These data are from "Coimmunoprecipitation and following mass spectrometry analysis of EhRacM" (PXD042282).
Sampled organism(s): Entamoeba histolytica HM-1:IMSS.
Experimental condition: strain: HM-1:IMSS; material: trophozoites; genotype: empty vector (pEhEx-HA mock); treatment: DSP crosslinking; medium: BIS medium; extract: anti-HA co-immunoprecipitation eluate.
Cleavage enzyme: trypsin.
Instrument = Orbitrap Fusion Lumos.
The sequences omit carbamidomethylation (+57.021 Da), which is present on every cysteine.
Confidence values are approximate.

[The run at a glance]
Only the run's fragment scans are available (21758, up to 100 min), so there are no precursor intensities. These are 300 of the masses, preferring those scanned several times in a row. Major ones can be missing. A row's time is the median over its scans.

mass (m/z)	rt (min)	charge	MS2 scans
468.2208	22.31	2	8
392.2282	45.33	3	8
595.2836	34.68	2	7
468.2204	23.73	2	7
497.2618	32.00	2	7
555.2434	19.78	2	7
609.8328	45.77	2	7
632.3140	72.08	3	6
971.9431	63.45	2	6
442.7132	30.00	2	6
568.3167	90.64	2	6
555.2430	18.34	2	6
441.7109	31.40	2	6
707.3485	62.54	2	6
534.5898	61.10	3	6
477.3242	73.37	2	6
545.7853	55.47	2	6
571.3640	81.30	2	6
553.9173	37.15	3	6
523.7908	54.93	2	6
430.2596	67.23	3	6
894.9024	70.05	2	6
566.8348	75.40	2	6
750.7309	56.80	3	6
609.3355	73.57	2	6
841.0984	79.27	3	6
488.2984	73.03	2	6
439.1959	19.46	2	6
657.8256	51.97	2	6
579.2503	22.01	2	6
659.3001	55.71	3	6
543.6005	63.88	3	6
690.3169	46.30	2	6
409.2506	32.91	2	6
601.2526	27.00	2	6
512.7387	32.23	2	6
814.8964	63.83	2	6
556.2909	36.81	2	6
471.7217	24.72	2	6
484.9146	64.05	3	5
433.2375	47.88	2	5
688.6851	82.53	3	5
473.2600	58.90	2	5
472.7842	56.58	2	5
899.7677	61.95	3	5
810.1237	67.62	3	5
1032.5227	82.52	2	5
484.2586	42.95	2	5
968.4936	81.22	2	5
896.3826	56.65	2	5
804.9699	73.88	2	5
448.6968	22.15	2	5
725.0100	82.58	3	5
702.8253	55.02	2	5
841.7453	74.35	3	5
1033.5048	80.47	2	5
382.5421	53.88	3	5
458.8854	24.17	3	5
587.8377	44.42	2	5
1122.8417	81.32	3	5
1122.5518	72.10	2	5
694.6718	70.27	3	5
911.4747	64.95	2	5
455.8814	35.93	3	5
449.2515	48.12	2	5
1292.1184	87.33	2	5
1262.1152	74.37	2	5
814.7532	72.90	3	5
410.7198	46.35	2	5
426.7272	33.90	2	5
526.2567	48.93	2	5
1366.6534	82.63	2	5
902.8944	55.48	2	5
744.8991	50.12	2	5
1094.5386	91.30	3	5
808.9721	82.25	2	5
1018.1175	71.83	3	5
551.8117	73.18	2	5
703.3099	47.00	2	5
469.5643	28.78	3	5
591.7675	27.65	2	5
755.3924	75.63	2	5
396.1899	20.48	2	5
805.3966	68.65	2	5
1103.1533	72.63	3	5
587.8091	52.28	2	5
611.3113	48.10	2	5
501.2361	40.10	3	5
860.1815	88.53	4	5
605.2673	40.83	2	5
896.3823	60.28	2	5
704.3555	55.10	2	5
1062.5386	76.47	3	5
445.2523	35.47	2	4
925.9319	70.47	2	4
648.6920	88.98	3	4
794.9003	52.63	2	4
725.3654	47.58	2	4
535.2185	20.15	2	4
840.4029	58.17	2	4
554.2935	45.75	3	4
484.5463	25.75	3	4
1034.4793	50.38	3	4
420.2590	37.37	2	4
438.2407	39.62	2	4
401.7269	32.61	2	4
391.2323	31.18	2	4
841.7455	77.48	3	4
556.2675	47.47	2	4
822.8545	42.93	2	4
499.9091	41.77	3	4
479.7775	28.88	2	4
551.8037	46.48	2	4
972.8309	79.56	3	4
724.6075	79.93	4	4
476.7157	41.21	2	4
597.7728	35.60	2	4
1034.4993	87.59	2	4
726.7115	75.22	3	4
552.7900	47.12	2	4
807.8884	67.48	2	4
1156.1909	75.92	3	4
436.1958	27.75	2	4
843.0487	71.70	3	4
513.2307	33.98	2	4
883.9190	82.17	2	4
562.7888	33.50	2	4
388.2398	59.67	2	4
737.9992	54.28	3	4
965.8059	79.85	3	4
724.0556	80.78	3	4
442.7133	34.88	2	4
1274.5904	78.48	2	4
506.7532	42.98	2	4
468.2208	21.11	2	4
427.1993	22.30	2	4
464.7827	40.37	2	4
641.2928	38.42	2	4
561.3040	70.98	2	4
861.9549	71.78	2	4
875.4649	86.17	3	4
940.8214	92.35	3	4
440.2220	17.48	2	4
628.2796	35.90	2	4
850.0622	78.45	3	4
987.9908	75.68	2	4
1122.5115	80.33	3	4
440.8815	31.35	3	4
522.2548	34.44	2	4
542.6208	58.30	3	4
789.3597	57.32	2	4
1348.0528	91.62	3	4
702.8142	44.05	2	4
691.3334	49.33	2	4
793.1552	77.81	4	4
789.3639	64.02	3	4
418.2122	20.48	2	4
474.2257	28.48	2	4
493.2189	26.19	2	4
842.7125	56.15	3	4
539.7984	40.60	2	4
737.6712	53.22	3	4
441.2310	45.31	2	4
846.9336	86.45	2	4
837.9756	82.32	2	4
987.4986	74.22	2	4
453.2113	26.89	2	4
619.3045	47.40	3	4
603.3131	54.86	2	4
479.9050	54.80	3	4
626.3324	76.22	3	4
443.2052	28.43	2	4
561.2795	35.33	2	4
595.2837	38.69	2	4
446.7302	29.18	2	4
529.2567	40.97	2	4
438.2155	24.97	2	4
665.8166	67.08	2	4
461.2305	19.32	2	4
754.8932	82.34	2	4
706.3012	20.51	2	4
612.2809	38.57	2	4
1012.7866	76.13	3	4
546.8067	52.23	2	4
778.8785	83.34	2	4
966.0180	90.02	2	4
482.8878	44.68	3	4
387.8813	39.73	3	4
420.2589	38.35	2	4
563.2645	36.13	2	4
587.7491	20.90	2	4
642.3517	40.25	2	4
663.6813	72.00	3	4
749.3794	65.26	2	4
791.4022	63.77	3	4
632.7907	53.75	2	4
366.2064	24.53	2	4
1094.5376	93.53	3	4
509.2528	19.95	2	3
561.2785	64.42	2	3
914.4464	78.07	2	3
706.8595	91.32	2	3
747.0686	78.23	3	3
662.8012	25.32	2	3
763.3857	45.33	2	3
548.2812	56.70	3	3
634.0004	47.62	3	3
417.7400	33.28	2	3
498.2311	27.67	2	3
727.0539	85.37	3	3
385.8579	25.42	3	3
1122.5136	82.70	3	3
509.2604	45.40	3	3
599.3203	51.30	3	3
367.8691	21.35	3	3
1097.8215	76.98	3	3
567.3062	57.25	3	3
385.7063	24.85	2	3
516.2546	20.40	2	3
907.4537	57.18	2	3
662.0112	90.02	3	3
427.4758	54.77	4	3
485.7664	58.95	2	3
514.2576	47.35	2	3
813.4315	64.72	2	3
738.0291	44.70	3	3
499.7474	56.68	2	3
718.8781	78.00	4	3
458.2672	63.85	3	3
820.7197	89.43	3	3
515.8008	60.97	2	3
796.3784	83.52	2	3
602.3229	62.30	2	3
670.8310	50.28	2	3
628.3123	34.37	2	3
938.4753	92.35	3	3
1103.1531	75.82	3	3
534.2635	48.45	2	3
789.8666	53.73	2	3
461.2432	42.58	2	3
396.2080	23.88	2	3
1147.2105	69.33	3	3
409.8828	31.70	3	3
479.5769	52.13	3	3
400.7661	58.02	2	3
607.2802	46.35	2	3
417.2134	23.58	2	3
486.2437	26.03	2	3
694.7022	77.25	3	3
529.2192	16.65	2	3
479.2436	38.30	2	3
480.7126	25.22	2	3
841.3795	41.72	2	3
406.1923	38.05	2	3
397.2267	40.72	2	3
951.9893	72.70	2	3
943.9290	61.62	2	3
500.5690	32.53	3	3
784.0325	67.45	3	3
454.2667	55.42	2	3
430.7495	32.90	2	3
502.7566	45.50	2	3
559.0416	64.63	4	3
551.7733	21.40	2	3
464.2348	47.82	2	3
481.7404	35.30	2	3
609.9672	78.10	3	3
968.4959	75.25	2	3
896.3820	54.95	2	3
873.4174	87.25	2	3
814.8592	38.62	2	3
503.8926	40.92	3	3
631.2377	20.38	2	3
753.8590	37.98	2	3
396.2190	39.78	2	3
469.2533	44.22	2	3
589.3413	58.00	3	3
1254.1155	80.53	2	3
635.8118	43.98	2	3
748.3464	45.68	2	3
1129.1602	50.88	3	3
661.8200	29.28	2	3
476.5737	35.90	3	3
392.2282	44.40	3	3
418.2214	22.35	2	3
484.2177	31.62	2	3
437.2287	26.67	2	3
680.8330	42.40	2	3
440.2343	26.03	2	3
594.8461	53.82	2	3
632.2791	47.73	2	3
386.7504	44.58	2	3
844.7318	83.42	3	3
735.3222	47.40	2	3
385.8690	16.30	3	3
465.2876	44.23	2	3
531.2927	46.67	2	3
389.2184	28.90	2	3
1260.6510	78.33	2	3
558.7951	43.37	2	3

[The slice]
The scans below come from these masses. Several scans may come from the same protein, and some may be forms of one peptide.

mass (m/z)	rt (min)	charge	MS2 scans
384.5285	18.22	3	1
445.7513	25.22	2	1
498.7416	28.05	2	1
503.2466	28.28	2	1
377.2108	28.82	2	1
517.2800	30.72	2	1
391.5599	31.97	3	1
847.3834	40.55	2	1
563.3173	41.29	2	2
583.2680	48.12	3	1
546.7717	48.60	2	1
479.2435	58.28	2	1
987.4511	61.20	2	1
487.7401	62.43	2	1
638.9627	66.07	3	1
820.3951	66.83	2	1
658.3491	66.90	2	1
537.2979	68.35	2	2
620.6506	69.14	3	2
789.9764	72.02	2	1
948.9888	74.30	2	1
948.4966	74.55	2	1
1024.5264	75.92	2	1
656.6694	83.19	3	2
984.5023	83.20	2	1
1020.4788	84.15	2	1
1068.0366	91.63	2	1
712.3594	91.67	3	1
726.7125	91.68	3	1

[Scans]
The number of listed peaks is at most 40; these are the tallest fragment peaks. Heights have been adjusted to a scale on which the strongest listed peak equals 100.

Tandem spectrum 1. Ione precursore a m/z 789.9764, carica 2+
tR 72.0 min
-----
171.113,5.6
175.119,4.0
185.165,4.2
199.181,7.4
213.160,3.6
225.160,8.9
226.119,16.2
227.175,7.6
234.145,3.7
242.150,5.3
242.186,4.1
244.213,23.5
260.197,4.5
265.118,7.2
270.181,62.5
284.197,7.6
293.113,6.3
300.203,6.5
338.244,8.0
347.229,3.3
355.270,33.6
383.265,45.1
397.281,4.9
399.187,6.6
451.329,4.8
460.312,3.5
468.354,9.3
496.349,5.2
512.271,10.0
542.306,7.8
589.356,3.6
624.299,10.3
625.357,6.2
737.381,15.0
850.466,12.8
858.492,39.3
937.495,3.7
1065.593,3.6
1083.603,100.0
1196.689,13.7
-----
Peptide candidates:
1) LGVIIPQPTAEIISK: 99%
From: PH domain-containing protein (EHI_040420, C4M2H1)
Peak annotations: y(10) = 1083.603, b(3) = 270.181, b(4) = 383.265, y(8) = 858.492, a(4) = 355.270, PQ internal = 226.119, y(11) = 1196.689, PQPTAE internal = 624.299, PTAEI internal = 512.271, a(5) = 468.354, y(10)++ = 542.306, II internal = 227.175, II-CO internal = 199.181, PTAE internal = 399.187, PTAEII internal = 625.357, b(2) = 171.113, b(5) = 496.349, VI-CO internal = 185.165, a(3) = 242.186, y(2) = 234.145, VI internal = 213.160, y(5) = 589.356, y(10)-H2O = 1065.593, y(4) = 460.312, y(3) = 347.229

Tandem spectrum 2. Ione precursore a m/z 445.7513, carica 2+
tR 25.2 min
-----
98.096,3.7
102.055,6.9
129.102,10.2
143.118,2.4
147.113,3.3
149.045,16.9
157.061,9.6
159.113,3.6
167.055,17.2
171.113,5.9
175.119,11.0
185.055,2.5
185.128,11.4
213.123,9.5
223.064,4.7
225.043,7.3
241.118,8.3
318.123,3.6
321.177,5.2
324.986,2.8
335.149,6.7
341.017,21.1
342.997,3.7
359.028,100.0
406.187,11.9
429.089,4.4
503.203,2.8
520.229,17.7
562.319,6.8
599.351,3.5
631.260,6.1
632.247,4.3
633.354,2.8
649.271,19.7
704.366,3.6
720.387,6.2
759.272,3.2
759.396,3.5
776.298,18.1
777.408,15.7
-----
Peptide candidates:
1) IGSAGAISSK: 90%
From: Purine nucleoside phosphorylase, putative (EHI_130930, C4LXG1)
Peak annotations: y(9) = 777.408, y(1)-H2O = 129.102, y(6) = 562.319, y(8) = 720.387, b(2) = 171.113, y(3) = 321.177, y(9)-H2O = 759.396, y(1) = 147.113, y(7) = 633.354, a(2) = 143.118

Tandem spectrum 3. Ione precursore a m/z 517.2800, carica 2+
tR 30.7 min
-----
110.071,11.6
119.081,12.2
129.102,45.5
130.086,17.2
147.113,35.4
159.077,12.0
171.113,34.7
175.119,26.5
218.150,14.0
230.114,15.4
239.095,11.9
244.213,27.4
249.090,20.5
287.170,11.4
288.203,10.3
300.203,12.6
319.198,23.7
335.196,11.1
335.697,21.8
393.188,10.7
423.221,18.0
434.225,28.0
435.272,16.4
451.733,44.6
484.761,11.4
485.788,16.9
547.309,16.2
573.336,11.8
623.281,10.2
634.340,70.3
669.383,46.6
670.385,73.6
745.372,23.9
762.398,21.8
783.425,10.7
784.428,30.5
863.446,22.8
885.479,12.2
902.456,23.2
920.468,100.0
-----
Peptide candidates:
1) IGTQSIDTAK: 99%
From: PH domain-containing protein (EHI_040420, C4M2H1)
Peak annotations: y(9) = 920.468, y(6) = 634.340, y(1)-H2O = 129.102, y(9)-H2O++ = 451.733, y(1) = 147.113, b(2) = 171.113, y(4) = 434.225, y(7)-NH3 = 745.372, y(3) = 319.198, y(9)-H2O = 902.456, y(8) = 863.446, y(7) = 762.398, y(8)-H2O++ = 423.221, y(1)-NH3 = 130.086, y(5) = 547.309, TQ internal = 230.114, y(2) = 218.150, GT internal = 159.077

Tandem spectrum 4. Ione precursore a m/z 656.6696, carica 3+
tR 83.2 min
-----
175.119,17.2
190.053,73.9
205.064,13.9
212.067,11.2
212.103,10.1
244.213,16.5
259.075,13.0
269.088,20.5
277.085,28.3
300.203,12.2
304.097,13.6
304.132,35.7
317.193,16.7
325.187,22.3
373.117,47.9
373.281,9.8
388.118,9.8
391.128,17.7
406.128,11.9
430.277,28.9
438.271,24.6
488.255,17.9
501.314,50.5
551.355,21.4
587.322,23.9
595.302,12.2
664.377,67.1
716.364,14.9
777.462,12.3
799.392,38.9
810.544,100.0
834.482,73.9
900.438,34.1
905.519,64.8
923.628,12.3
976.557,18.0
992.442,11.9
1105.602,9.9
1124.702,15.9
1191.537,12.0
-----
Peptide candidates:
1) M[Oxidation]GVLAVEM[Oxidation]EAAGLYAIAAR: 99%
From: Purine nucleoside phosphorylase, putative (EHI_130930, C4LXG1)
Peak annotations: y(8) = 834.482, y(6) = 664.377, y(9) = 905.519, y(5) = 501.314, b(3) = 304.132, y(4) = 430.277, EM[Oxidation] internal = 277.085, b(6) = 587.322, y(10) = 976.557, b(5) = 488.255, y(1) = 175.119, y(3) = 317.193, b(7) = 716.364, b(2) = 205.064, EM[Oxidation]-H2O internal = 259.075, y(7) = 777.462, b(12) = 1191.537, b(9) = 992.442, EM[Oxidation]E internal = 406.128, y(11) = 1105.602, EM[Oxidation]E-H2O internal = 388.118

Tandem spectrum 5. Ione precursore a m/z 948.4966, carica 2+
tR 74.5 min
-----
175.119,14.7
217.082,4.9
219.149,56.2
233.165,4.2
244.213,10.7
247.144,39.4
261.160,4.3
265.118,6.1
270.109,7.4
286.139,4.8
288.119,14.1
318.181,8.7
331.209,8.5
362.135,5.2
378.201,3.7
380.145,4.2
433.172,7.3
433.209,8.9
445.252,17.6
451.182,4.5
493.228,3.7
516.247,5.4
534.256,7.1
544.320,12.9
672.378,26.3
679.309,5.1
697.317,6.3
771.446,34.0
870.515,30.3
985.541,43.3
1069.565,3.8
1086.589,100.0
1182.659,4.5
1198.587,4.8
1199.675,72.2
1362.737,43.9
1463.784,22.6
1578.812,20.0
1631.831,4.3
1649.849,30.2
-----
Peptide candidates:
1) FVADTYLTDVVQVNGVR: 99%
From: Purine nucleoside phosphorylase, putative (EHI_130930, C4LXG1)
Peak annotations: y(10) = 1086.589, y(11) = 1199.675, a(2) = 219.149, y(12) = 1362.737, y(9) = 985.541, b(2) = 247.144, y(7) = 771.446, y(8) = 870.515, y(15) = 1649.849, y(6) = 672.378, y(13) = 1463.784, y(14) = 1578.812, y(4) = 445.252, y(1) = 175.119, ADT internal = 288.119, y(5) = 544.320, b(4) = 433.209, b(3) = 318.181, y(3) = 331.209, ADT-H2O internal = 270.109, b(5) = 534.256, b(6) = 697.317, TY internal = 265.118, b(5)-H2O = 516.247, DTY-H2O internal = 362.135, b(6)-H2O = 679.309, DT internal = 217.082, VAD internal = 286.139, ADTY internal = 451.182, y(15)-H2O = 1631.831, DTY internal = 380.145, y(10)-NH3 = 1069.565, DTYL internal = 493.228, TYL internal = 378.201

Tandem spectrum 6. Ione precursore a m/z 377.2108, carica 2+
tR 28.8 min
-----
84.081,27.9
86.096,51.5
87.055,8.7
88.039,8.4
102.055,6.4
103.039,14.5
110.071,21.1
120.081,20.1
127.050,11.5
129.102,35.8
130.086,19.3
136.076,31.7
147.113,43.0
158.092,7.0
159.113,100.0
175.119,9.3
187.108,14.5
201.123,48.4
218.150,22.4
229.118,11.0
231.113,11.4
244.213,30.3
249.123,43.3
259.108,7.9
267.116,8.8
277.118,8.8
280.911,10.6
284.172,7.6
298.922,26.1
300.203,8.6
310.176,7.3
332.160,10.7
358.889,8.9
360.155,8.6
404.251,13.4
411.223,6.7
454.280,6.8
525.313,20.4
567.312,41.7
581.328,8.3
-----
Peptide candidates:
1) SVYSVAK: 99%
From: Uncharacterized protein (EHI_114330, C4M8M8)
Peak annotations: a(2) = 159.113, y(2)-NH3 = 201.123, y(1) = 147.113, y(5) = 567.312, y(1)-H2O = 129.102, immonium Y = 136.076, immonium K-NH3 = 84.081, y(2) = 218.150, y(1)-NH3 = 130.086, b(2) = 187.108, y(4) = 404.251, b(3)-H2O = 332.160

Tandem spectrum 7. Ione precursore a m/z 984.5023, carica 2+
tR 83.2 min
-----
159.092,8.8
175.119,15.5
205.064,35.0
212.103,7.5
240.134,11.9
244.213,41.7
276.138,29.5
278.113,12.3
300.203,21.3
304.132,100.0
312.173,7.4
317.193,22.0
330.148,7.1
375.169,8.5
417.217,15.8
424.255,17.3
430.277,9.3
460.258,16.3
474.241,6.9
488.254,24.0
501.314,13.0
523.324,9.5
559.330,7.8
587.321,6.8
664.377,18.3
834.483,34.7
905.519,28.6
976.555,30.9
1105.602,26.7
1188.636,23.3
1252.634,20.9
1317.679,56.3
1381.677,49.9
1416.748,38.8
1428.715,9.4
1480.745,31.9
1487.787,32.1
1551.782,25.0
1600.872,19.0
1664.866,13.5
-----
The same neutral mass as scan 4, at another charge and at about the same time. The peaks in common include scan 4's y(3), y(4), y(5), y(6), y(8), y(9), y(10) and y(11).
Peptide candidates:
1) M[Oxidation]GVLAVEM[Oxidation]EAAGLYAIAAR: 99%
From: Purine nucleoside phosphorylase, putative (EHI_130930, C4LXG1)
Peak annotations: b(3) = 304.132, y(13)-CH4SO = 1317.679, y(13) = 1381.677, y(14)-CH4SO = 1416.748, b(2) = 205.064, y(8) = 834.483, y(15)-CH4SO = 1487.787, y(14) = 1480.745, y(10) = 976.555, a(3) = 276.138, y(9) = 905.519, y(11) = 1105.602, y(15) = 1551.782, b(5) = 488.254, y(12)-CH4SO = 1188.636, y(3) = 317.193, y(12) = 1252.634, y(16)-CH4SO = 1600.872, y(6) = 664.377, b(5)-CH4SO = 424.255, a(5) = 460.258, b(4) = 417.217, y(1) = 175.119, y(16) = 1664.866, y(5) = 501.314, b(3)-CH4SO = 240.134, b(6)-CH4SO = 523.324, y(4) = 430.277, a(6) = 559.330, b(6) = 587.321

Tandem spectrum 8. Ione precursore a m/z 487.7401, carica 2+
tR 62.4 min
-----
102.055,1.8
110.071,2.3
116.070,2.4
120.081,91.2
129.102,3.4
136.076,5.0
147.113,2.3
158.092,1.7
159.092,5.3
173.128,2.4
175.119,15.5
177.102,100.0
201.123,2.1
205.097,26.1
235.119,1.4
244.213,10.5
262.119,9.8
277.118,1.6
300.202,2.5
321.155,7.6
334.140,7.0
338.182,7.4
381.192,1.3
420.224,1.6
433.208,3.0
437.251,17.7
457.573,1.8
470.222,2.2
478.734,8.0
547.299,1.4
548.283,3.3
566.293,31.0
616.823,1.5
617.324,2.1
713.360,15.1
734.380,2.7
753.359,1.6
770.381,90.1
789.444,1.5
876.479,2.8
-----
Peptide candidates:
1) GFGFEVYR: 99%
From: PH domain-containing protein (EHI_040420, C4M2H1)
Peak annotations: a(2) = 177.102, immonium F = 120.081, y(6) = 770.381, y(4) = 566.293, b(2) = 205.097, y(3) = 437.251, y(1) = 175.119, y(5) = 713.360, b(3) = 262.119, p-H2O++ = 478.734, y(2)-NH3 = 321.155, y(2) = 338.182, GFE internal = 334.140, immonium Y = 136.076, y(4)-H2O = 548.283, GFEV internal = 433.208, immonium E = 102.055, y(1)-NH3 = 158.092, y(3)-NH3 = 420.224, y(6)-NH3 = 753.359, FE internal = 277.118

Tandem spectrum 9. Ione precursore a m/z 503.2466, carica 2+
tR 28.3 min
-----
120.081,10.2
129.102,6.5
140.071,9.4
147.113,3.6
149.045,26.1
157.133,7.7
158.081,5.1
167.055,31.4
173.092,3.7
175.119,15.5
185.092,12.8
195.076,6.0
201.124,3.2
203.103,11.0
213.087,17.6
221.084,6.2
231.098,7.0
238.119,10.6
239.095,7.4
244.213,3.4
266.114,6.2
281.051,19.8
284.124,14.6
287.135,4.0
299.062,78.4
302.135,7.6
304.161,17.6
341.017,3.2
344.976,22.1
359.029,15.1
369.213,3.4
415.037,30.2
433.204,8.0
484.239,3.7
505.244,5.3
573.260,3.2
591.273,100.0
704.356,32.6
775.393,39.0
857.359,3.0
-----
Peptide candidates:
1) ETALSAEER: 99%
From: Purine nucleoside phosphorylase, putative (EHI_130930, C4LXG1)
Peak annotations: y(5) = 591.273, y(7) = 775.393, y(6) = 704.356, b(2)-H2O = 213.087, y(2) = 304.161, y(1) = 175.119, b(3)-H2O = 284.124, a(2) = 203.103, y(3) = 433.204, b(3) = 302.135, b(2) = 231.098, y(2)-NH3 = 287.135, TA internal = 173.092, b(5)-H2O = 484.239, y(5)-H2O = 573.260, LS internal = 201.124

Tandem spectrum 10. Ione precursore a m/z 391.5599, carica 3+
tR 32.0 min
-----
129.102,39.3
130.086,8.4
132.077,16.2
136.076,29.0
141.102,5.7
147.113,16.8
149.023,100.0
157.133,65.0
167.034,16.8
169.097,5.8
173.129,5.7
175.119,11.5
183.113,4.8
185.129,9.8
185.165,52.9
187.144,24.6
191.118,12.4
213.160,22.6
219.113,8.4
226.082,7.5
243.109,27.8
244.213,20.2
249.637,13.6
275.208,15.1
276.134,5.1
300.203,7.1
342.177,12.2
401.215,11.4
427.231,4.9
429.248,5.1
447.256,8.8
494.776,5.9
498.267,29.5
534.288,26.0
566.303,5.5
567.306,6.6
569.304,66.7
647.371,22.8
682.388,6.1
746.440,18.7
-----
Peptide candidates:
1) AINQVLSGDKK: 99%
From: PH domain-containing protein (EHI_040420, C4M2H1)
Peak annotations: a(2) = 157.133, y(1)-H2O = 129.102, y(5) = 534.288, y(6) = 647.371, y(7) = 746.440, y(1) = 147.113, y(2) = 275.208, NQV internal = 342.177, b(2) = 185.129, y(4) = 447.256, y(1)-NH3 = 130.086, y(9)++ = 494.776, y(4)-H2O = 429.248, b(4) = 427.231
Likely interfering peptide: VIAPPER, 2+, precursor 391.23. Ions: y(1) = 175.119, b(2) = 213.160, y(3) = 401.215, y(4) = 498.267, y(5) = 569.304, y(6) = 682.388

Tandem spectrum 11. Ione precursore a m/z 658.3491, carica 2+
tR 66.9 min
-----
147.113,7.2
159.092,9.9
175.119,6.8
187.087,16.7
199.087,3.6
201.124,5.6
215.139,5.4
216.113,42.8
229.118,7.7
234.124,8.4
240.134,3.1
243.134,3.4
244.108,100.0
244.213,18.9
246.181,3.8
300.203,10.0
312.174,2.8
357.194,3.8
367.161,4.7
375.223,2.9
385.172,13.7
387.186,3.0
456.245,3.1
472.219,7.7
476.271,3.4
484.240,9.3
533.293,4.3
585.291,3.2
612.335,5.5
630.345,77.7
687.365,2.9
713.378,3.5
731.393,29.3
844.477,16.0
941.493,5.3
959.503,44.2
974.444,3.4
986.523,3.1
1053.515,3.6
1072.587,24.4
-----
Peptide candidates:
1) GWIDLTPGTEVK: 99%
From: PH domain-containing protein (EHI_040420, C4M2H1)
Peak annotations: b(2) = 244.108, y(6) = 630.345, y(9) = 959.503, a(2) = 216.113, y(7) = 731.393, y(10) = 1072.587, y(8) = 844.477, PGTE internal = 385.172, immonium W = 159.092, PGTEV internal = 484.240, b(4) = 472.219, ID internal = 229.118, y(1) = 147.113, ID-CO internal = 201.124, y(6)-H2O = 612.335, LT internal = 215.139, y(9)-H2O = 941.493, y(5) = 533.293, b(3) = 357.194, y(2) = 246.181, y(7)-H2O = 713.378, y(4) = 476.271, GTEV internal = 387.186, y(3) = 375.223

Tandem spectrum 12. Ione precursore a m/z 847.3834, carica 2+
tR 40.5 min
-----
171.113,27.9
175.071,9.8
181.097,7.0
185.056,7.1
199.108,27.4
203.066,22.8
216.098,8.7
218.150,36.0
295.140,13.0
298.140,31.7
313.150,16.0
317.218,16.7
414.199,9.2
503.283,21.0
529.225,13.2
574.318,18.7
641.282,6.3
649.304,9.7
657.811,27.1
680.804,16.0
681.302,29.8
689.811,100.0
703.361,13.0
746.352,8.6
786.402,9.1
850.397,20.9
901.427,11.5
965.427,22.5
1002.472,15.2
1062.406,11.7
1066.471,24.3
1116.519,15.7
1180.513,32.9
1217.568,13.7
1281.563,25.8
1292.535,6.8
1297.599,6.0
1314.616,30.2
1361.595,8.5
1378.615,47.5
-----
Peptide candidates:
1) DSLPTNTDM[Oxidation]EAGEVAK: 99%
From: PH domain-containing protein (EHI_040420, C4M2H1)
Peak annotations: y(13)++ = 689.811, y(13) = 1378.615, y(2) = 218.150, y(11) = 1180.513, b(3)-H2O = 298.140, y(13)-CH4SO = 1314.616, y(13)-NH3++ = 681.302, VA internal = 171.113, PT internal = 199.108, y(13)-CH4SO++ = 657.811, y(12) = 1281.563, y(10) = 1066.471, b(2) = 203.066, y(9) = 965.427, y(5) = 503.283, y(8) = 850.397, y(6) = 574.318, y(3) = 317.218, y(13)-H2O++ = 680.804, PTN internal = 313.150, y(11)-CH4SO = 1116.519, y(10)-CH4SO = 1002.472, y(12)-CH4SO = 1217.568, PTNTD internal = 529.225, y(7) = 703.361, PTN-H2O internal = 295.140, y(9)-CH4SO = 901.427, a(2) = 175.071, PTNT internal = 414.199, y(8)-CH4SO = 786.402, TN internal = 216.098, y(14)++ = 746.352, y(13)-NH3 = 1361.595, b(2)-H2O = 185.056, PT-H2O internal = 181.097, y(12)++ = 641.282

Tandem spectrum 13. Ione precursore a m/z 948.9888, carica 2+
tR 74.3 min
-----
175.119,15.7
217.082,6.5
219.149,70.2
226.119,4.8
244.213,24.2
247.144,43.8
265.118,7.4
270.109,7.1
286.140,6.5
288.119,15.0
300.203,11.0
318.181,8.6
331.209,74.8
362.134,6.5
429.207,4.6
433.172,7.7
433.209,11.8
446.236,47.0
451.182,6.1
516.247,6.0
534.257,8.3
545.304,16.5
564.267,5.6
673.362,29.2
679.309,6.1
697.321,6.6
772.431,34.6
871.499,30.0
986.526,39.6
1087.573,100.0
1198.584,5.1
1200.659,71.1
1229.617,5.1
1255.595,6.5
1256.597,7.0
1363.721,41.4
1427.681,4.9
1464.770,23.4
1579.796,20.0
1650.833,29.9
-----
Relative to scan 5, this peptide measures about 0.98 Da heavier. The peaks in common include scan 5's b(2), b(3), b(4), b(5), b(6), y(1) and y(3). Moved by the same mass: scan 5's y(4) to 446.236, y(5) to 545.304, y(6) to 673.362, y(7) to 772.431, y(8) to 871.499.
Peptide candidates:
1) FVADTYLTDVVQVN[Deamidated]GVR: 99%
From: Purine nucleoside phosphorylase, putative (EHI_130930, C4LXG1)
Peak annotations: y(10) = 1087.573, y(3) = 331.209, y(11) = 1200.659, a(2) = 219.149, y(4) = 446.236, b(2) = 247.144, y(12) = 1363.721, y(9) = 986.526, y(7) = 772.431, y(8) = 871.499, y(15) = 1650.833, y(6) = 673.362, y(13) = 1464.770, y(14) = 1579.796, y(5) = 545.304, y(1) = 175.119, ADT internal = 288.119, b(4) = 433.209, b(3) = 318.181, b(5) = 534.257, TY internal = 265.118, ADT-H2O internal = 270.109, b(6) = 697.321, DT internal = 217.082, VAD internal = 286.140, ADTY internal = 451.182, b(6)-H2O = 679.309, b(5)-H2O = 516.247, y(4)-NH3 = 429.207

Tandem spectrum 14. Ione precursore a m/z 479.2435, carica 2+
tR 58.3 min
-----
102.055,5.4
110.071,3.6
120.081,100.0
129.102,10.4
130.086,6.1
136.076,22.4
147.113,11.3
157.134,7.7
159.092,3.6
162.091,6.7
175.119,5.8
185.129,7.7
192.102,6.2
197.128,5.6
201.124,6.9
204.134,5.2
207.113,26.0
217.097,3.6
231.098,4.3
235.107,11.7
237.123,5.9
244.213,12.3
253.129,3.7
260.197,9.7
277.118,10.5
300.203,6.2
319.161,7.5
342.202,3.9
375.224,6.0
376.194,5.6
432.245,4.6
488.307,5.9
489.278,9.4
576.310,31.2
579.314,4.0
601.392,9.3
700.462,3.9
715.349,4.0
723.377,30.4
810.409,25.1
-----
Peptide candidates:
1) FSFSINSR: 99%
From: PH domain-containing protein (EHI_040420, C4M2H1)
Peak annotations: immonium F = 120.081, y(5) = 576.310, y(6) = 723.377, a(2) = 207.113, y(7) = 810.409, b(2) = 235.107, y(4) = 489.278, SI internal = 201.124, y(1) = 175.119, y(3) = 376.194, b(2)-H2O = 217.097

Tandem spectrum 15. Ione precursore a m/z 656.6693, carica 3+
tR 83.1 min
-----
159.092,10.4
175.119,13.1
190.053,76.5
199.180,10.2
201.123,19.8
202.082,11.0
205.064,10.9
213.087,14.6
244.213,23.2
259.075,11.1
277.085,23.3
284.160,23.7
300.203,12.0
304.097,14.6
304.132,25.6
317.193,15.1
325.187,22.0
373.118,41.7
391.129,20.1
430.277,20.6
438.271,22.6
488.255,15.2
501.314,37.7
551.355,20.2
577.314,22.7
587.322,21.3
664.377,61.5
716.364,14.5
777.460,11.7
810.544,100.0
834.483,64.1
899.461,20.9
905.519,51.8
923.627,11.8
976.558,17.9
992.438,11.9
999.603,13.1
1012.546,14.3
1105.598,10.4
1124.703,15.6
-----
Same precursor as scan 4 and at about the same time. Shared peaks include scan 4's y(4), y(5), y(6), y(7), y(8), y(9), y(10) and y(11).
Peptide candidates:
1) M[Oxidation]GVLAVEM[Oxidation]EAAGLYAIAAR: 99%
From: Purine nucleoside phosphorylase, putative (EHI_130930, C4LXG1)
Peak annotations: y(8) = 834.483, y(6) = 664.377, y(9) = 905.519, y(5) = 501.314, b(3) = 304.132, EM[Oxidation] internal = 277.085, b(6) = 587.322, y(4) = 430.277, y(10) = 976.558, b(5) = 488.255, y(3) = 317.193, b(7) = 716.364, y(1) = 175.119, b(9) = 992.438, y(7) = 777.460, EM[Oxidation]-H2O internal = 259.075, b(2) = 205.064, y(11) = 1105.598

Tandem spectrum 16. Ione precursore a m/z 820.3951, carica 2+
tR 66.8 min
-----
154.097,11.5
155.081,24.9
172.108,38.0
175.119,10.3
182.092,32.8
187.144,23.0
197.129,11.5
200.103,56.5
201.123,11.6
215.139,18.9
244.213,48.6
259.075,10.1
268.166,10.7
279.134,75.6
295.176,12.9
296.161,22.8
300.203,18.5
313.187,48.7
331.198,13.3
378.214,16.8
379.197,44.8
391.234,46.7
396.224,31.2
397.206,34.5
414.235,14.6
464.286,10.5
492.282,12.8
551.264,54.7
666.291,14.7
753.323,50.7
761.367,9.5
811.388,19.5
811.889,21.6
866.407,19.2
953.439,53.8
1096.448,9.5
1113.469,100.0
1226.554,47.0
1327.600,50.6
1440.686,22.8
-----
Peptide candidates:
1) QALTICSISDCPFK: 99%
From: Purine nucleoside phosphorylase, putative (EHI_130930, C4LXG1)
Peak annotations: y(9) = 1113.469, b(2) = 200.103, y(4) = 551.264, y(8) = 953.439, y(6) = 753.323, y(11) = 1327.600, b(3) = 313.187, y(10) = 1226.554, y(3) = 391.234, a(2) = 172.108, b(4)-NH3 = 397.206, b(2)-H2O = 182.092, b(4)-H2O = 396.224, LT-CO internal = 187.144, y(12) = 1440.686, b(3)-NH3 = 296.161, p-H2O++ isotope = 811.889, p-H2O++ = 811.388, y(7) = 866.407, LT internal = 215.139, y(5) = 666.291, b(4) = 414.235, b(3)-H2O = 295.176, SI internal = 201.123, LT-H2O internal = 197.129, y(9)-NH3 = 1096.448

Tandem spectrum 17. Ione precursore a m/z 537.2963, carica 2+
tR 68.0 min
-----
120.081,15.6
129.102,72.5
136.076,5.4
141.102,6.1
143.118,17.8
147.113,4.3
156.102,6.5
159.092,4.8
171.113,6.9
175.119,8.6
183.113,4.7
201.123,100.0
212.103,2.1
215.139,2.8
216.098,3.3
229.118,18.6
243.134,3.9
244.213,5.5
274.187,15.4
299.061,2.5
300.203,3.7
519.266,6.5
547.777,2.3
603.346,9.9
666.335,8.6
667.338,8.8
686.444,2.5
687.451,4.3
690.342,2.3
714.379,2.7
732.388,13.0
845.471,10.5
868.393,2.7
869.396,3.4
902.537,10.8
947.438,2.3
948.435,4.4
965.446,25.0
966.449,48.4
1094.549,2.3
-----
Peptide candidates:
1) DLLETIDVR: 99%
From: RRM domain-containing protein (EHI_013910, B1N2X2)
Peak annotations: a(2) = 201.123, b(2) = 229.118, y(2) = 274.187, y(6) = 732.388, y(7) = 845.471, y(5) = 603.346, y(1) = 175.119, y(6)-H2O = 714.379
Likely interfering peptide: DIDGLKPSDFGTWR, 3+, precursor 536.27. Ions: y(4) = 519.266, y(5) = 666.335, y(7) = 868.393, y(8) = 965.446

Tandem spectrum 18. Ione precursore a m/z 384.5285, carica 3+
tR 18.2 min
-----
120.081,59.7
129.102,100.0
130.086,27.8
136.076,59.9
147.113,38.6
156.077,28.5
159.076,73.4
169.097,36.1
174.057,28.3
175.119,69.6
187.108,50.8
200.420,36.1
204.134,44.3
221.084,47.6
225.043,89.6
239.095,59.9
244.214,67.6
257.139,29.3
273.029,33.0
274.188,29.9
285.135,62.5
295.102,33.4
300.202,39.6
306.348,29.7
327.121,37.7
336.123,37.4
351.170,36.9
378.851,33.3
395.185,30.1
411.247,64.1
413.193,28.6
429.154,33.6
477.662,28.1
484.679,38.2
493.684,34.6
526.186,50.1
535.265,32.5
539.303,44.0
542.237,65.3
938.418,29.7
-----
Peptide candidates:
1) HFQEAQHVR: 99%
From: Splicing factor 3A subunit 3, putative (EHI_038600, C4LZP4)
Peak annotations: y(1) = 175.119, b(4) = 542.237, y(3) = 411.247, b(2) = 285.135, immonium F = 120.081, y(4) = 539.303, p-NH3+++ = 378.851, b(3)-H2O = 395.185, y(2) = 274.188, a(2) = 257.139, b(3) = 413.193

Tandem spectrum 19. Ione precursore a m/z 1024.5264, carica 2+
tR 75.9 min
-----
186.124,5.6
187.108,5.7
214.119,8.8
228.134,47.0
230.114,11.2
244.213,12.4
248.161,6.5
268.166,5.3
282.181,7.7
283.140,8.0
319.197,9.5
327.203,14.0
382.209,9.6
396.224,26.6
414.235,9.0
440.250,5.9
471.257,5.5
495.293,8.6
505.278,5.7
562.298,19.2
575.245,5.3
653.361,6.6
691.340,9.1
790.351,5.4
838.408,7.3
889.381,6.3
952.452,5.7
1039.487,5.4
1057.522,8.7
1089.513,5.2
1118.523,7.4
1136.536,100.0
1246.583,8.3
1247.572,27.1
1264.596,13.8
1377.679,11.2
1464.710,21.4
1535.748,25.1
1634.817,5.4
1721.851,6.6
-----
Peptide candidates:
1) INVSVASLQPSNFEGWATK: 99%
From: PH domain-containing protein (EHI_040420, C4M2H1)
Peak annotations: y(10) = 1136.536, b(2) = 228.134, y(11)-NH3 = 1247.572, b(4)-H2O = 396.224, y(14) = 1535.748, y(13) = 1464.710, y(5) = 562.298, b(3) = 327.203, y(11) = 1264.596, y(12) = 1377.679, y(3) = 319.197, y(6) = 691.340, b(4) = 414.235, NV internal = 214.119, b(5)-H2O = 495.293, y(11)-H2O = 1246.583, y(10)-H2O = 1118.523, y(7) = 838.408, y(16) = 1721.851, b(7)-H2O = 653.361, y(2) = 248.161, y(4) = 505.278, y(8) = 952.452, VS internal = 187.108, NV-CO internal = 186.124, y(9) = 1039.487, y(15) = 1634.817, PSNFE internal = 575.245

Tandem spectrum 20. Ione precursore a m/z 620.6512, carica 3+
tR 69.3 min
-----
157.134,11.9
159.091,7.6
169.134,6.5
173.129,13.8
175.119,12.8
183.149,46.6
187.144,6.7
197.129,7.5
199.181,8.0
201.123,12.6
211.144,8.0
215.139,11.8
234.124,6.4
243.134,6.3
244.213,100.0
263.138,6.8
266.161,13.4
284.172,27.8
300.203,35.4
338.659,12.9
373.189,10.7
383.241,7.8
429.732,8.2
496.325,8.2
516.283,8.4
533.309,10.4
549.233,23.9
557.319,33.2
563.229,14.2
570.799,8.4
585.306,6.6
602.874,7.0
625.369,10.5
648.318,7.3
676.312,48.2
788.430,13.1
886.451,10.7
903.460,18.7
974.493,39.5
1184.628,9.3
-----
Peptide candidates:
1) LPGTFCPIADYELVHK: 99%
From: Purine nucleoside phosphorylase, putative (EHI_130930, C4LXG1)
Peak annotations: b(6) = 676.312, a(2) = 183.149, y(8) = 974.493, y(2) = 284.172, y(7) = 903.460, PGTFC internal = 563.229, y(2)-H2O = 266.161, y(6) = 788.430, b(8) = 886.451, y(5) = 625.369, y(10) = 1184.628, b(5) = 516.283, y(4) = 496.325, b(2) = 211.144, y(3) = 383.241, a(6) = 648.318

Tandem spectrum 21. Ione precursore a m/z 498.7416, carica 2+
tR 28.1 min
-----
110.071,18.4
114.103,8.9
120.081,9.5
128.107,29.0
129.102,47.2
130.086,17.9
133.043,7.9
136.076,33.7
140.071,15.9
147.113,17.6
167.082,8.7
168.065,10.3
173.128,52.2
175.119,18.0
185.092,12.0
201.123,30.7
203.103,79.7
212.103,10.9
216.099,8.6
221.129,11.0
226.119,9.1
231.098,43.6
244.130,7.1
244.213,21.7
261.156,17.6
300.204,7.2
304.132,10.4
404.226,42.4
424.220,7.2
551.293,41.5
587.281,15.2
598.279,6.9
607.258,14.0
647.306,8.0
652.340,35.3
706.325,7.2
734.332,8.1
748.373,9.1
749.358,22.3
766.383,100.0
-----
Peptide candidates:
1) TENTFGATR: 99%
From: Uncharacterized protein (EHI_114330, C4M8M8)
Peak annotations: y(7) = 766.383, a(2) = 203.103, b(2) = 231.098, y(4) = 404.226, y(5) = 551.293, y(6) = 652.340, y(7)-NH3 = 749.358, y(1) = 175.119, immonium F = 120.081, y(7)-H2O = 748.373, NT internal = 216.099

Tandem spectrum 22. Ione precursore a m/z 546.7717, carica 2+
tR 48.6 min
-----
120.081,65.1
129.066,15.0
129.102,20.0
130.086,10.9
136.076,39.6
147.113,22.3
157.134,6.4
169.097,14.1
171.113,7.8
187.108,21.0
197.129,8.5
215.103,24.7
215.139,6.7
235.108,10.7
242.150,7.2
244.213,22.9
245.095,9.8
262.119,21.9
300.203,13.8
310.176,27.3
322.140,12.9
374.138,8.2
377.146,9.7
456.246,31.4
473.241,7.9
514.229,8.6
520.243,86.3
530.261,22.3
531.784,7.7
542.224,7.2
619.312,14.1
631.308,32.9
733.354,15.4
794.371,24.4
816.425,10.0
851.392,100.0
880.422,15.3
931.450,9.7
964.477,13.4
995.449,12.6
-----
Peptide candidates:
1) GALGYTGYYK: 99%
From: Purine nucleoside phosphorylase, putative (EHI_130930, C4LXG1)
Peak annotations: y(7) = 851.392, immonium Y = 136.076, y(5) = 631.308, y(2) = 310.176, y(6) = 794.371, y(4) = 530.261, y(1) = 147.113, y(1)-H2O = 129.102, b(2) = 129.066, y(8) = 964.477, GYT internal = 322.140, y(1)-NH3 = 130.086, y(3) = 473.241, b(3) = 242.150
Likely interfering peptide: VDFNVPM[Oxidation]EK, 2+, precursor 547.76. Ions: b(2) = 215.103, y(4) = 520.243, y(5) = 619.312, y(6) = 733.354, y(7) = 880.422, y(8) = 995.449

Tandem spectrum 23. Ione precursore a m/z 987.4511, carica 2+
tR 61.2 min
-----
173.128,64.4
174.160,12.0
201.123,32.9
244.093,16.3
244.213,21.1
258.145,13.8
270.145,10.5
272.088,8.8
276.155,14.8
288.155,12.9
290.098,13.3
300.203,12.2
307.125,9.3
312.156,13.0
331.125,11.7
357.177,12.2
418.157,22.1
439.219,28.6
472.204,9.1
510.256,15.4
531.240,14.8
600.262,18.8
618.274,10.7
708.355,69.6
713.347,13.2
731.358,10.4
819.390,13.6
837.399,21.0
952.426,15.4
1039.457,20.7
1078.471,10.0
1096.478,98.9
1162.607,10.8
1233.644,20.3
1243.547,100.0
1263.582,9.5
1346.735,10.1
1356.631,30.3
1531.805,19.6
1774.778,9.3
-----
Peptide candidates:
1) SISSDQLFGSDEPTAYEK: 99%
From: Uncharacterized protein (EHI_114330, C4M8M8)
Peak annotations: y(11) = 1243.547, y(10) = 1096.478, y(6) = 708.355, a(2) = 173.128, b(2) = 201.123, y(12) = 1356.631, y(3) = 439.219, SSDQ internal = 418.157, y(7) = 837.399, y(9) = 1039.457, b(6)-H2O = 600.262, DQ internal = 244.093, y(8) = 952.426, y(4) = 510.256, y(2) = 276.155, y(2)-H2O = 258.145, y(7)-H2O = 819.390, SSD internal = 290.098, b(7)-H2O = 713.347, b(3) = 288.155, b(4)-H2O = 357.177, SDQ internal = 331.125, b(6) = 618.274, b(3)-H2O = 270.145, b(7) = 731.358, y(10)-H2O = 1078.471, b(5)-H2O = 472.204, SSD-H2O internal = 272.088

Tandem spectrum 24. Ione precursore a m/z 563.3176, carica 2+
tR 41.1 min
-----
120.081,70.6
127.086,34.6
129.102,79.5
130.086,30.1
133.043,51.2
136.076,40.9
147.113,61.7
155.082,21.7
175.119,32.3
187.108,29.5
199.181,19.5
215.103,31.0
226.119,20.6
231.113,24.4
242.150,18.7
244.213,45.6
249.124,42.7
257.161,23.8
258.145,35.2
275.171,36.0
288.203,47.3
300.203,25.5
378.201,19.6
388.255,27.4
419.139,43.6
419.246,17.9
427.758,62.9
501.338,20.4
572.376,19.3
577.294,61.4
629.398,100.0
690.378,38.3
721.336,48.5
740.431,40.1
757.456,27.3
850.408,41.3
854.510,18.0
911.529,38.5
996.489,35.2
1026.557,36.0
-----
Peptide candidates:
1) VDGPQGALIQK: 99%
From: PH domain-containing protein (EHI_040420, C4M2H1)
Peak annotations: y(6) = 629.398, y(1)-H2O = 129.102, y(8)++ = 427.758, y(1) = 147.113, y(7)-NH3 = 740.431, y(9) = 911.529, y(10) = 1026.557, y(2) = 275.171, y(2)-NH3 = 258.145, GP-CO internal = 127.086, b(2) = 215.103, y(1)-NH3 = 130.086, a(2) = 187.108, y(3) = 388.255, y(7) = 757.456, y(2)-H2O = 257.161, GP internal = 155.082, PQ internal = 226.119, y(4) = 501.338, y(5) = 572.376, IQ internal = 242.150, y(8) = 854.510, y(8)-NH3++ = 419.246

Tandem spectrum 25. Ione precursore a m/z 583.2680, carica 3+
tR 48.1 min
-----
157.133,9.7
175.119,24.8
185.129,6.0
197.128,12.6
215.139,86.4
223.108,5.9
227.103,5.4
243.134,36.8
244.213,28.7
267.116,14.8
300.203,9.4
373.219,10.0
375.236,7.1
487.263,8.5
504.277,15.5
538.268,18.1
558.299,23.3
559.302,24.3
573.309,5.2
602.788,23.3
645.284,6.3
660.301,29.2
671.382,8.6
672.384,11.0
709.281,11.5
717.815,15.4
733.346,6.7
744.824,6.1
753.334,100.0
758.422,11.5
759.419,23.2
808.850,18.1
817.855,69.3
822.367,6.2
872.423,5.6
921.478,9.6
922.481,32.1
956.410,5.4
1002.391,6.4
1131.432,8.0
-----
Peptide candidates:
1) IEADDEWRNDELSR: 99%
From: Uncharacterized protein (EHI_114330, C4M8M8)
Peak annotations: y(12)++ = 753.334, a(2) = 215.139, y(13)++ = 817.855, b(2) = 243.134, y(10)++ = 660.301, y(1) = 175.119, y(9)++ = 602.788, y(13)-H2O++ = 808.850, y(8)++ = 538.268, y(4) = 504.277, y(11)++ = 717.815, y(3) = 375.236, y(6) = 733.346, y(12)-NH3++ = 744.824, y(7)-NH3 = 872.423
Likely interfering peptide: EIYSIANPTR, 2+, precursor 582.31. Ions: y(3) = 373.219, y(4) = 487.263, y(5) = 558.299, y(6) = 671.382, y(8) = 921.478

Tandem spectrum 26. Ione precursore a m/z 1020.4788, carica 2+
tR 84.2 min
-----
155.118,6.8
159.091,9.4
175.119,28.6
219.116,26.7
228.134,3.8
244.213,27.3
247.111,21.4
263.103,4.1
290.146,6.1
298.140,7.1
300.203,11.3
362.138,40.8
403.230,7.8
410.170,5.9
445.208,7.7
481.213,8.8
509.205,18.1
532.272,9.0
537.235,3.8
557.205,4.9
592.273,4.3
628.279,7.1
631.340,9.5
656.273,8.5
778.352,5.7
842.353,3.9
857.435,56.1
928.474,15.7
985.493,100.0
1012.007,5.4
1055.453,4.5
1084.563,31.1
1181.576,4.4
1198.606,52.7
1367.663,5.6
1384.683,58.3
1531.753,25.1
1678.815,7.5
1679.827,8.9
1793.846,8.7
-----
Peptide candidates:
1) M[Oxidation]VDFFWNVGAPEVEIDR: 99%
From: PH domain-containing protein (EHI_040420, C4M2H1)
Peak annotations: y(9) = 985.493, y(12) = 1384.683, y(7) = 857.435, y(11) = 1198.606, b(3) = 362.138, y(10) = 1084.563, y(1) = 175.119, a(2) = 219.116, y(13) = 1531.753, b(2) = 247.111, b(4) = 509.205, y(8) = 928.474, y(5) = 631.340, immonium W = 159.091, y(4) = 532.272, y(14) isotope = 1679.827, a(4) = 481.213, y(15) = 1793.846, b(5) = 656.273, y(3) = 403.230, b(4)-CH4SO = 445.208, y(14) = 1678.815, a(5) = 628.279, b(3)-CH4SO = 298.140, y(2) = 290.146, DFF internal = 410.170, b(6)-CH4SO = 778.352, y(12)-NH3 = 1367.663, y(11)-NH3 = 1181.576, b(5)-CH4SO = 592.273, DF internal = 263.103, b(6) = 842.353, VGA internal = 228.134

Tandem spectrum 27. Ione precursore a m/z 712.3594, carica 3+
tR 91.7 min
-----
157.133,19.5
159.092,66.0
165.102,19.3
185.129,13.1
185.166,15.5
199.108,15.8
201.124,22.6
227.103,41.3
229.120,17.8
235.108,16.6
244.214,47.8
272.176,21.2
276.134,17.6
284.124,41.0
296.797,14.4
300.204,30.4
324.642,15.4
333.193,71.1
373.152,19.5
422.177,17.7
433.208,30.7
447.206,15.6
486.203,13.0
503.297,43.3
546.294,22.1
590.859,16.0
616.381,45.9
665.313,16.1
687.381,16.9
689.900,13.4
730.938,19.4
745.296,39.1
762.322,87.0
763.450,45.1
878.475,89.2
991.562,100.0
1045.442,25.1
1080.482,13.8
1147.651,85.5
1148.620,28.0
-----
Peptide candidates:
1) WLM[Oxidation]SNNPEGVLDFLGIWK: 99%
From: PH domain-containing protein (EHI_040420, C4M2H1)
Peak annotations: y(8) = 991.562, y(7) = 878.475, b(6) = 762.322, y(10) = 1147.651, y(2) = 333.193, immonium W = 159.092, y(5) = 616.381, y(6) = 763.450, y(4) = 503.297, PE internal = 227.103, PEG internal = 284.124, b(6)-NH3 = 745.296, DFLG internal = 433.208, b(9) = 1045.442, LD-CO internal = 201.124, a(2) = 272.176, LD internal = 229.120, y(12)++ = 687.381, PE-CO internal = 199.108, b(3) = 447.206

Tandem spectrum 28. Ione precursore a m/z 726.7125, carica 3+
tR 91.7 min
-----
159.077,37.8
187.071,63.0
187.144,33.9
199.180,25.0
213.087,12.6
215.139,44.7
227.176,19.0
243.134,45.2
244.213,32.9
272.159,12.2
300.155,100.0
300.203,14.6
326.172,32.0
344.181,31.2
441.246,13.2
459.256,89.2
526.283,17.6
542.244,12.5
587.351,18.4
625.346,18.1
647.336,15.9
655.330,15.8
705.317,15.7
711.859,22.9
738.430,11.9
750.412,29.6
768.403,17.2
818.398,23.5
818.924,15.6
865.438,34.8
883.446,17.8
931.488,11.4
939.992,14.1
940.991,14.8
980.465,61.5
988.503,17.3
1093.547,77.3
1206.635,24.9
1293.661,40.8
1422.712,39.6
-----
Peptide candidates:
1) DAIIETIESILDDYKPSQK: 99%
From: Sec7 domain protein (EHI_026380, C4M5V4)
Peak annotations: b(3) = 300.155, y(4) = 459.256, y(9) = 1093.547, b(2) = 187.071, y(8) = 980.465, IE internal = 243.134, TI internal = 215.139, y(11) = 1293.661, y(12) = 1422.712, a(2) = 159.077, y(7) = 865.438, TI-CO internal = 187.144, IET-H2O internal = 326.172, IET internal = 344.181, y(6) = 750.412, II-CO internal = 199.180, y(10) = 1206.635, y(12)++ = 711.859, II internal = 227.176, y(5) = 587.351, y(15)++ = 883.446, y(13)++ = 768.403, y(11)++ = 647.336, y(14)++ = 818.924, y(16)++ = 939.992, y(4)-H2O = 441.246, a(3) = 272.159

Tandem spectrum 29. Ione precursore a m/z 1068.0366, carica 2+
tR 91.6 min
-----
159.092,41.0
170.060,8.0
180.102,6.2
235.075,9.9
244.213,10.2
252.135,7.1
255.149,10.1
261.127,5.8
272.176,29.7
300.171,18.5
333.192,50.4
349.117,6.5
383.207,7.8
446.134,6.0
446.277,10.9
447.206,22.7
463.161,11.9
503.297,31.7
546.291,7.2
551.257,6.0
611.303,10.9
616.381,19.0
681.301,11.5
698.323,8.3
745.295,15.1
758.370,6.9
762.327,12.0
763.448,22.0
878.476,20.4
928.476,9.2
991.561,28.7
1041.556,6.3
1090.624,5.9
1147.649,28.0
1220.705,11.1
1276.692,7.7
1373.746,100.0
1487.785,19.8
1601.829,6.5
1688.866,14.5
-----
Same neutral mass as scan 27, in a different charge state and at about the same time. Recurring here: scan 27's b(6), y(2), y(4), y(5), y(6), y(7), y(8) and y(10).
Peptide candidates:
1) WLM[Oxidation]SNNPEGVLDFLGIWK: 99%
From: PH domain-containing protein (EHI_040420, C4M2H1)
Peak annotations: y(12) = 1373.746, y(2) = 333.192, immonium W = 159.092, y(4) = 503.297, a(2) = 272.176, y(8) = 991.561, y(10) = 1147.649, b(3) = 447.206, y(6) = 763.448, y(7) = 878.476, y(13) = 1487.785, y(5) = 616.381, b(2) = 300.171, b(6)-NH3 = 745.295, y(15) = 1688.866, b(6) = 762.327, M[Oxidation]SNN internal = 463.161, PEGVLD internal = 611.303, y(3) = 446.277, M[Oxidation]S internal = 235.075, b(6)-CH4SO = 698.323, b(3)-CH4SO = 383.207, y(11) = 1276.692, y(14) = 1601.829, M[Oxidation]SN internal = 349.117, y(9) = 1090.624, LM[Oxidation] internal = 261.127

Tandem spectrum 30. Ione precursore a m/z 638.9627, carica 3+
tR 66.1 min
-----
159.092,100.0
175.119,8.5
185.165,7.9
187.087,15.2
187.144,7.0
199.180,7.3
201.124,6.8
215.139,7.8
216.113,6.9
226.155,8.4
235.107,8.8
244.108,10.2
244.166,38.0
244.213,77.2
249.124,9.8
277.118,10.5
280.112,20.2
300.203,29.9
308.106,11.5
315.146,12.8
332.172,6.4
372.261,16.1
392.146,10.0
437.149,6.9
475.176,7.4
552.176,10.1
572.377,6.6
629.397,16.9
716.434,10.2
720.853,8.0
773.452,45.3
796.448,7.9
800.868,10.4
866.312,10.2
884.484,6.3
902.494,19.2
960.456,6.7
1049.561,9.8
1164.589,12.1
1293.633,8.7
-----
Peptide candidates:
1) AGWCFEDFEGSGSIKPK: 99%
From: Uncharacterized protein (EHI_114330, C4M8M8)
Peak annotations: immonium W = 159.092, y(8) = 773.452, y(2) = 244.166, CF-CO internal = 280.112, y(9) = 902.494, y(6) = 629.397, y(3) = 372.261, b(3) = 315.146, y(11) = 1164.589, CF internal = 308.106, FE internal = 277.118, y(14)++ = 800.868, y(7) = 716.434, b(7) = 866.312, GW internal = 244.108, CFED internal = 552.176, FED internal = 392.146, y(10) = 1049.561, FE-CO internal = 249.124, y(12) = 1293.633, y(2)-H2O = 226.155, y(13)++ = 720.853, b(4) = 475.176, GW-CO internal = 216.113, CFE internal = 437.149, SI internal = 201.124, y(5) = 572.377, y(9)-H2O = 884.484

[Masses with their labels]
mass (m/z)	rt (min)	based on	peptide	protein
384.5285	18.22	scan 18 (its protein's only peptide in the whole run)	HFQEAQHVR	Splicing factor 3A subunit 3, putative (C4LZP4) (rests on one peptide)
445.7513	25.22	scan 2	IGSAGAISSK	Purine nucleoside phosphorylase, putative (C4LXG1)
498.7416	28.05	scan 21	TENTFGATR	Uncharacterized protein (C4M8M8)
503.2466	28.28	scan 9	ETALSAEER	Purine nucleoside phosphorylase, putative (C4LXG1)
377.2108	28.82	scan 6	SVYSVAK	Uncharacterized protein (C4M8M8)
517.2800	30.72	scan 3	IGTQSIDTAK	PH domain-containing protein (C4M2H1)
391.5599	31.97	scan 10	AINQVLSGDKK	PH domain-containing protein (C4M2H1)
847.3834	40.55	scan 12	DSLPTNTDM[Oxidation]EAGEVAK	PH domain-containing protein (C4M2H1)
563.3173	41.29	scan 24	VDGPQGALIQK	PH domain-containing protein (C4M2H1)
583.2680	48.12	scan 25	IEADDEWRNDELSR	Uncharacterized protein (C4M8M8)
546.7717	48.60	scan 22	GALGYTGYYK	Purine nucleoside phosphorylase, putative (C4LXG1)
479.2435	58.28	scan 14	FSFSINSR	PH domain-containing protein (C4M2H1)
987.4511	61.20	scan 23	SISSDQLFGSDEPTAYEK	Uncharacterized protein (C4M8M8)
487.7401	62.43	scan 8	GFGFEVYR	PH domain-containing protein (C4M2H1)
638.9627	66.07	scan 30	AGWCFEDFEGSGSIKPK	Uncharacterized protein (C4M8M8)
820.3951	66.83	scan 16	QALTICSISDCPFK	Purine nucleoside phosphorylase, putative (C4LXG1)
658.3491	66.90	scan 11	GWIDLTPGTEVK	PH domain-containing protein (C4M2H1)
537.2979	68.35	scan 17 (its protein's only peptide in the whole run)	DLLETIDVR	RRM domain-containing protein (B1N2X2) (rests on one peptide)
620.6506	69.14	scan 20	LPGTFCPIADYELVHK	Purine nucleoside phosphorylase, putative (C4LXG1)
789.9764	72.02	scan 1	LGVIIPQPTAEIISK	PH domain-containing protein (C4M2H1)
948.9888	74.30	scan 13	FVADTYLTDVVQVN[Deamidated]GVR	Purine nucleoside phosphorylase, putative (C4LXG1)
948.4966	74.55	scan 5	FVADTYLTDVVQVNGVR	Purine nucleoside phosphorylase, putative (C4LXG1)
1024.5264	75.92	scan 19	INVSVASLQPSNFEGWATK	PH domain-containing protein (C4M2H1)
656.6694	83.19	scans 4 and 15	M[Oxidation]GVLAVEM[Oxidation]EAAGLYAIAAR	Purine nucleoside phosphorylase, putative (C4LXG1)
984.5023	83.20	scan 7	M[Oxidation]GVLAVEM[Oxidation]EAAGLYAIAAR	Purine nucleoside phosphorylase, putative (C4LXG1)
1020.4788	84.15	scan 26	M[Oxidation]VDFFWNVGAPEVEIDR	PH domain-containing protein (C4M2H1)
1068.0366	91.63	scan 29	WLM[Oxidation]SNNPEGVLDFLGIWK	PH domain-containing protein (C4M2H1)
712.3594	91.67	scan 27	WLM[Oxidation]SNNPEGVLDFLGIWK	PH domain-containing protein (C4M2H1)
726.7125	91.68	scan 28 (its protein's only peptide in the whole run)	DAIIETIESILDDYKPSQK	Sec7 domain protein (C4M5V4) (rests on one peptide)

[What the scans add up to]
- Scans 1, 3, 8, 10, 11, 12, 14, 19, 24, 26, 27 and 29: 11 peptides of PH domain-containing protein (EHI_040420, C4M2H1). These scans cover residues 5-23, 56-67, 78-85, 109-119, 203-212, 217-250, 266-293, 437-451 and 485-492 of its 509 residues.
- Scans 2, 4, 5, 7, 9, 13, 15, 16, 20 and 22: 7 peptides of Purine nucleoside phosphorylase, putative (EHI_130930, C4LXG1). These scans cover residues 31-57, 92-101, 125-140, 176-194 and 198-220 of its 235 residues.
- Scans 6, 21, 23, 25 and 30: 5 peptides of Uncharacterized protein (EHI_114330, C4M8M8). These scans cover residues 5-20, 86-102, 143-160 and 189-202 of its 225 residues.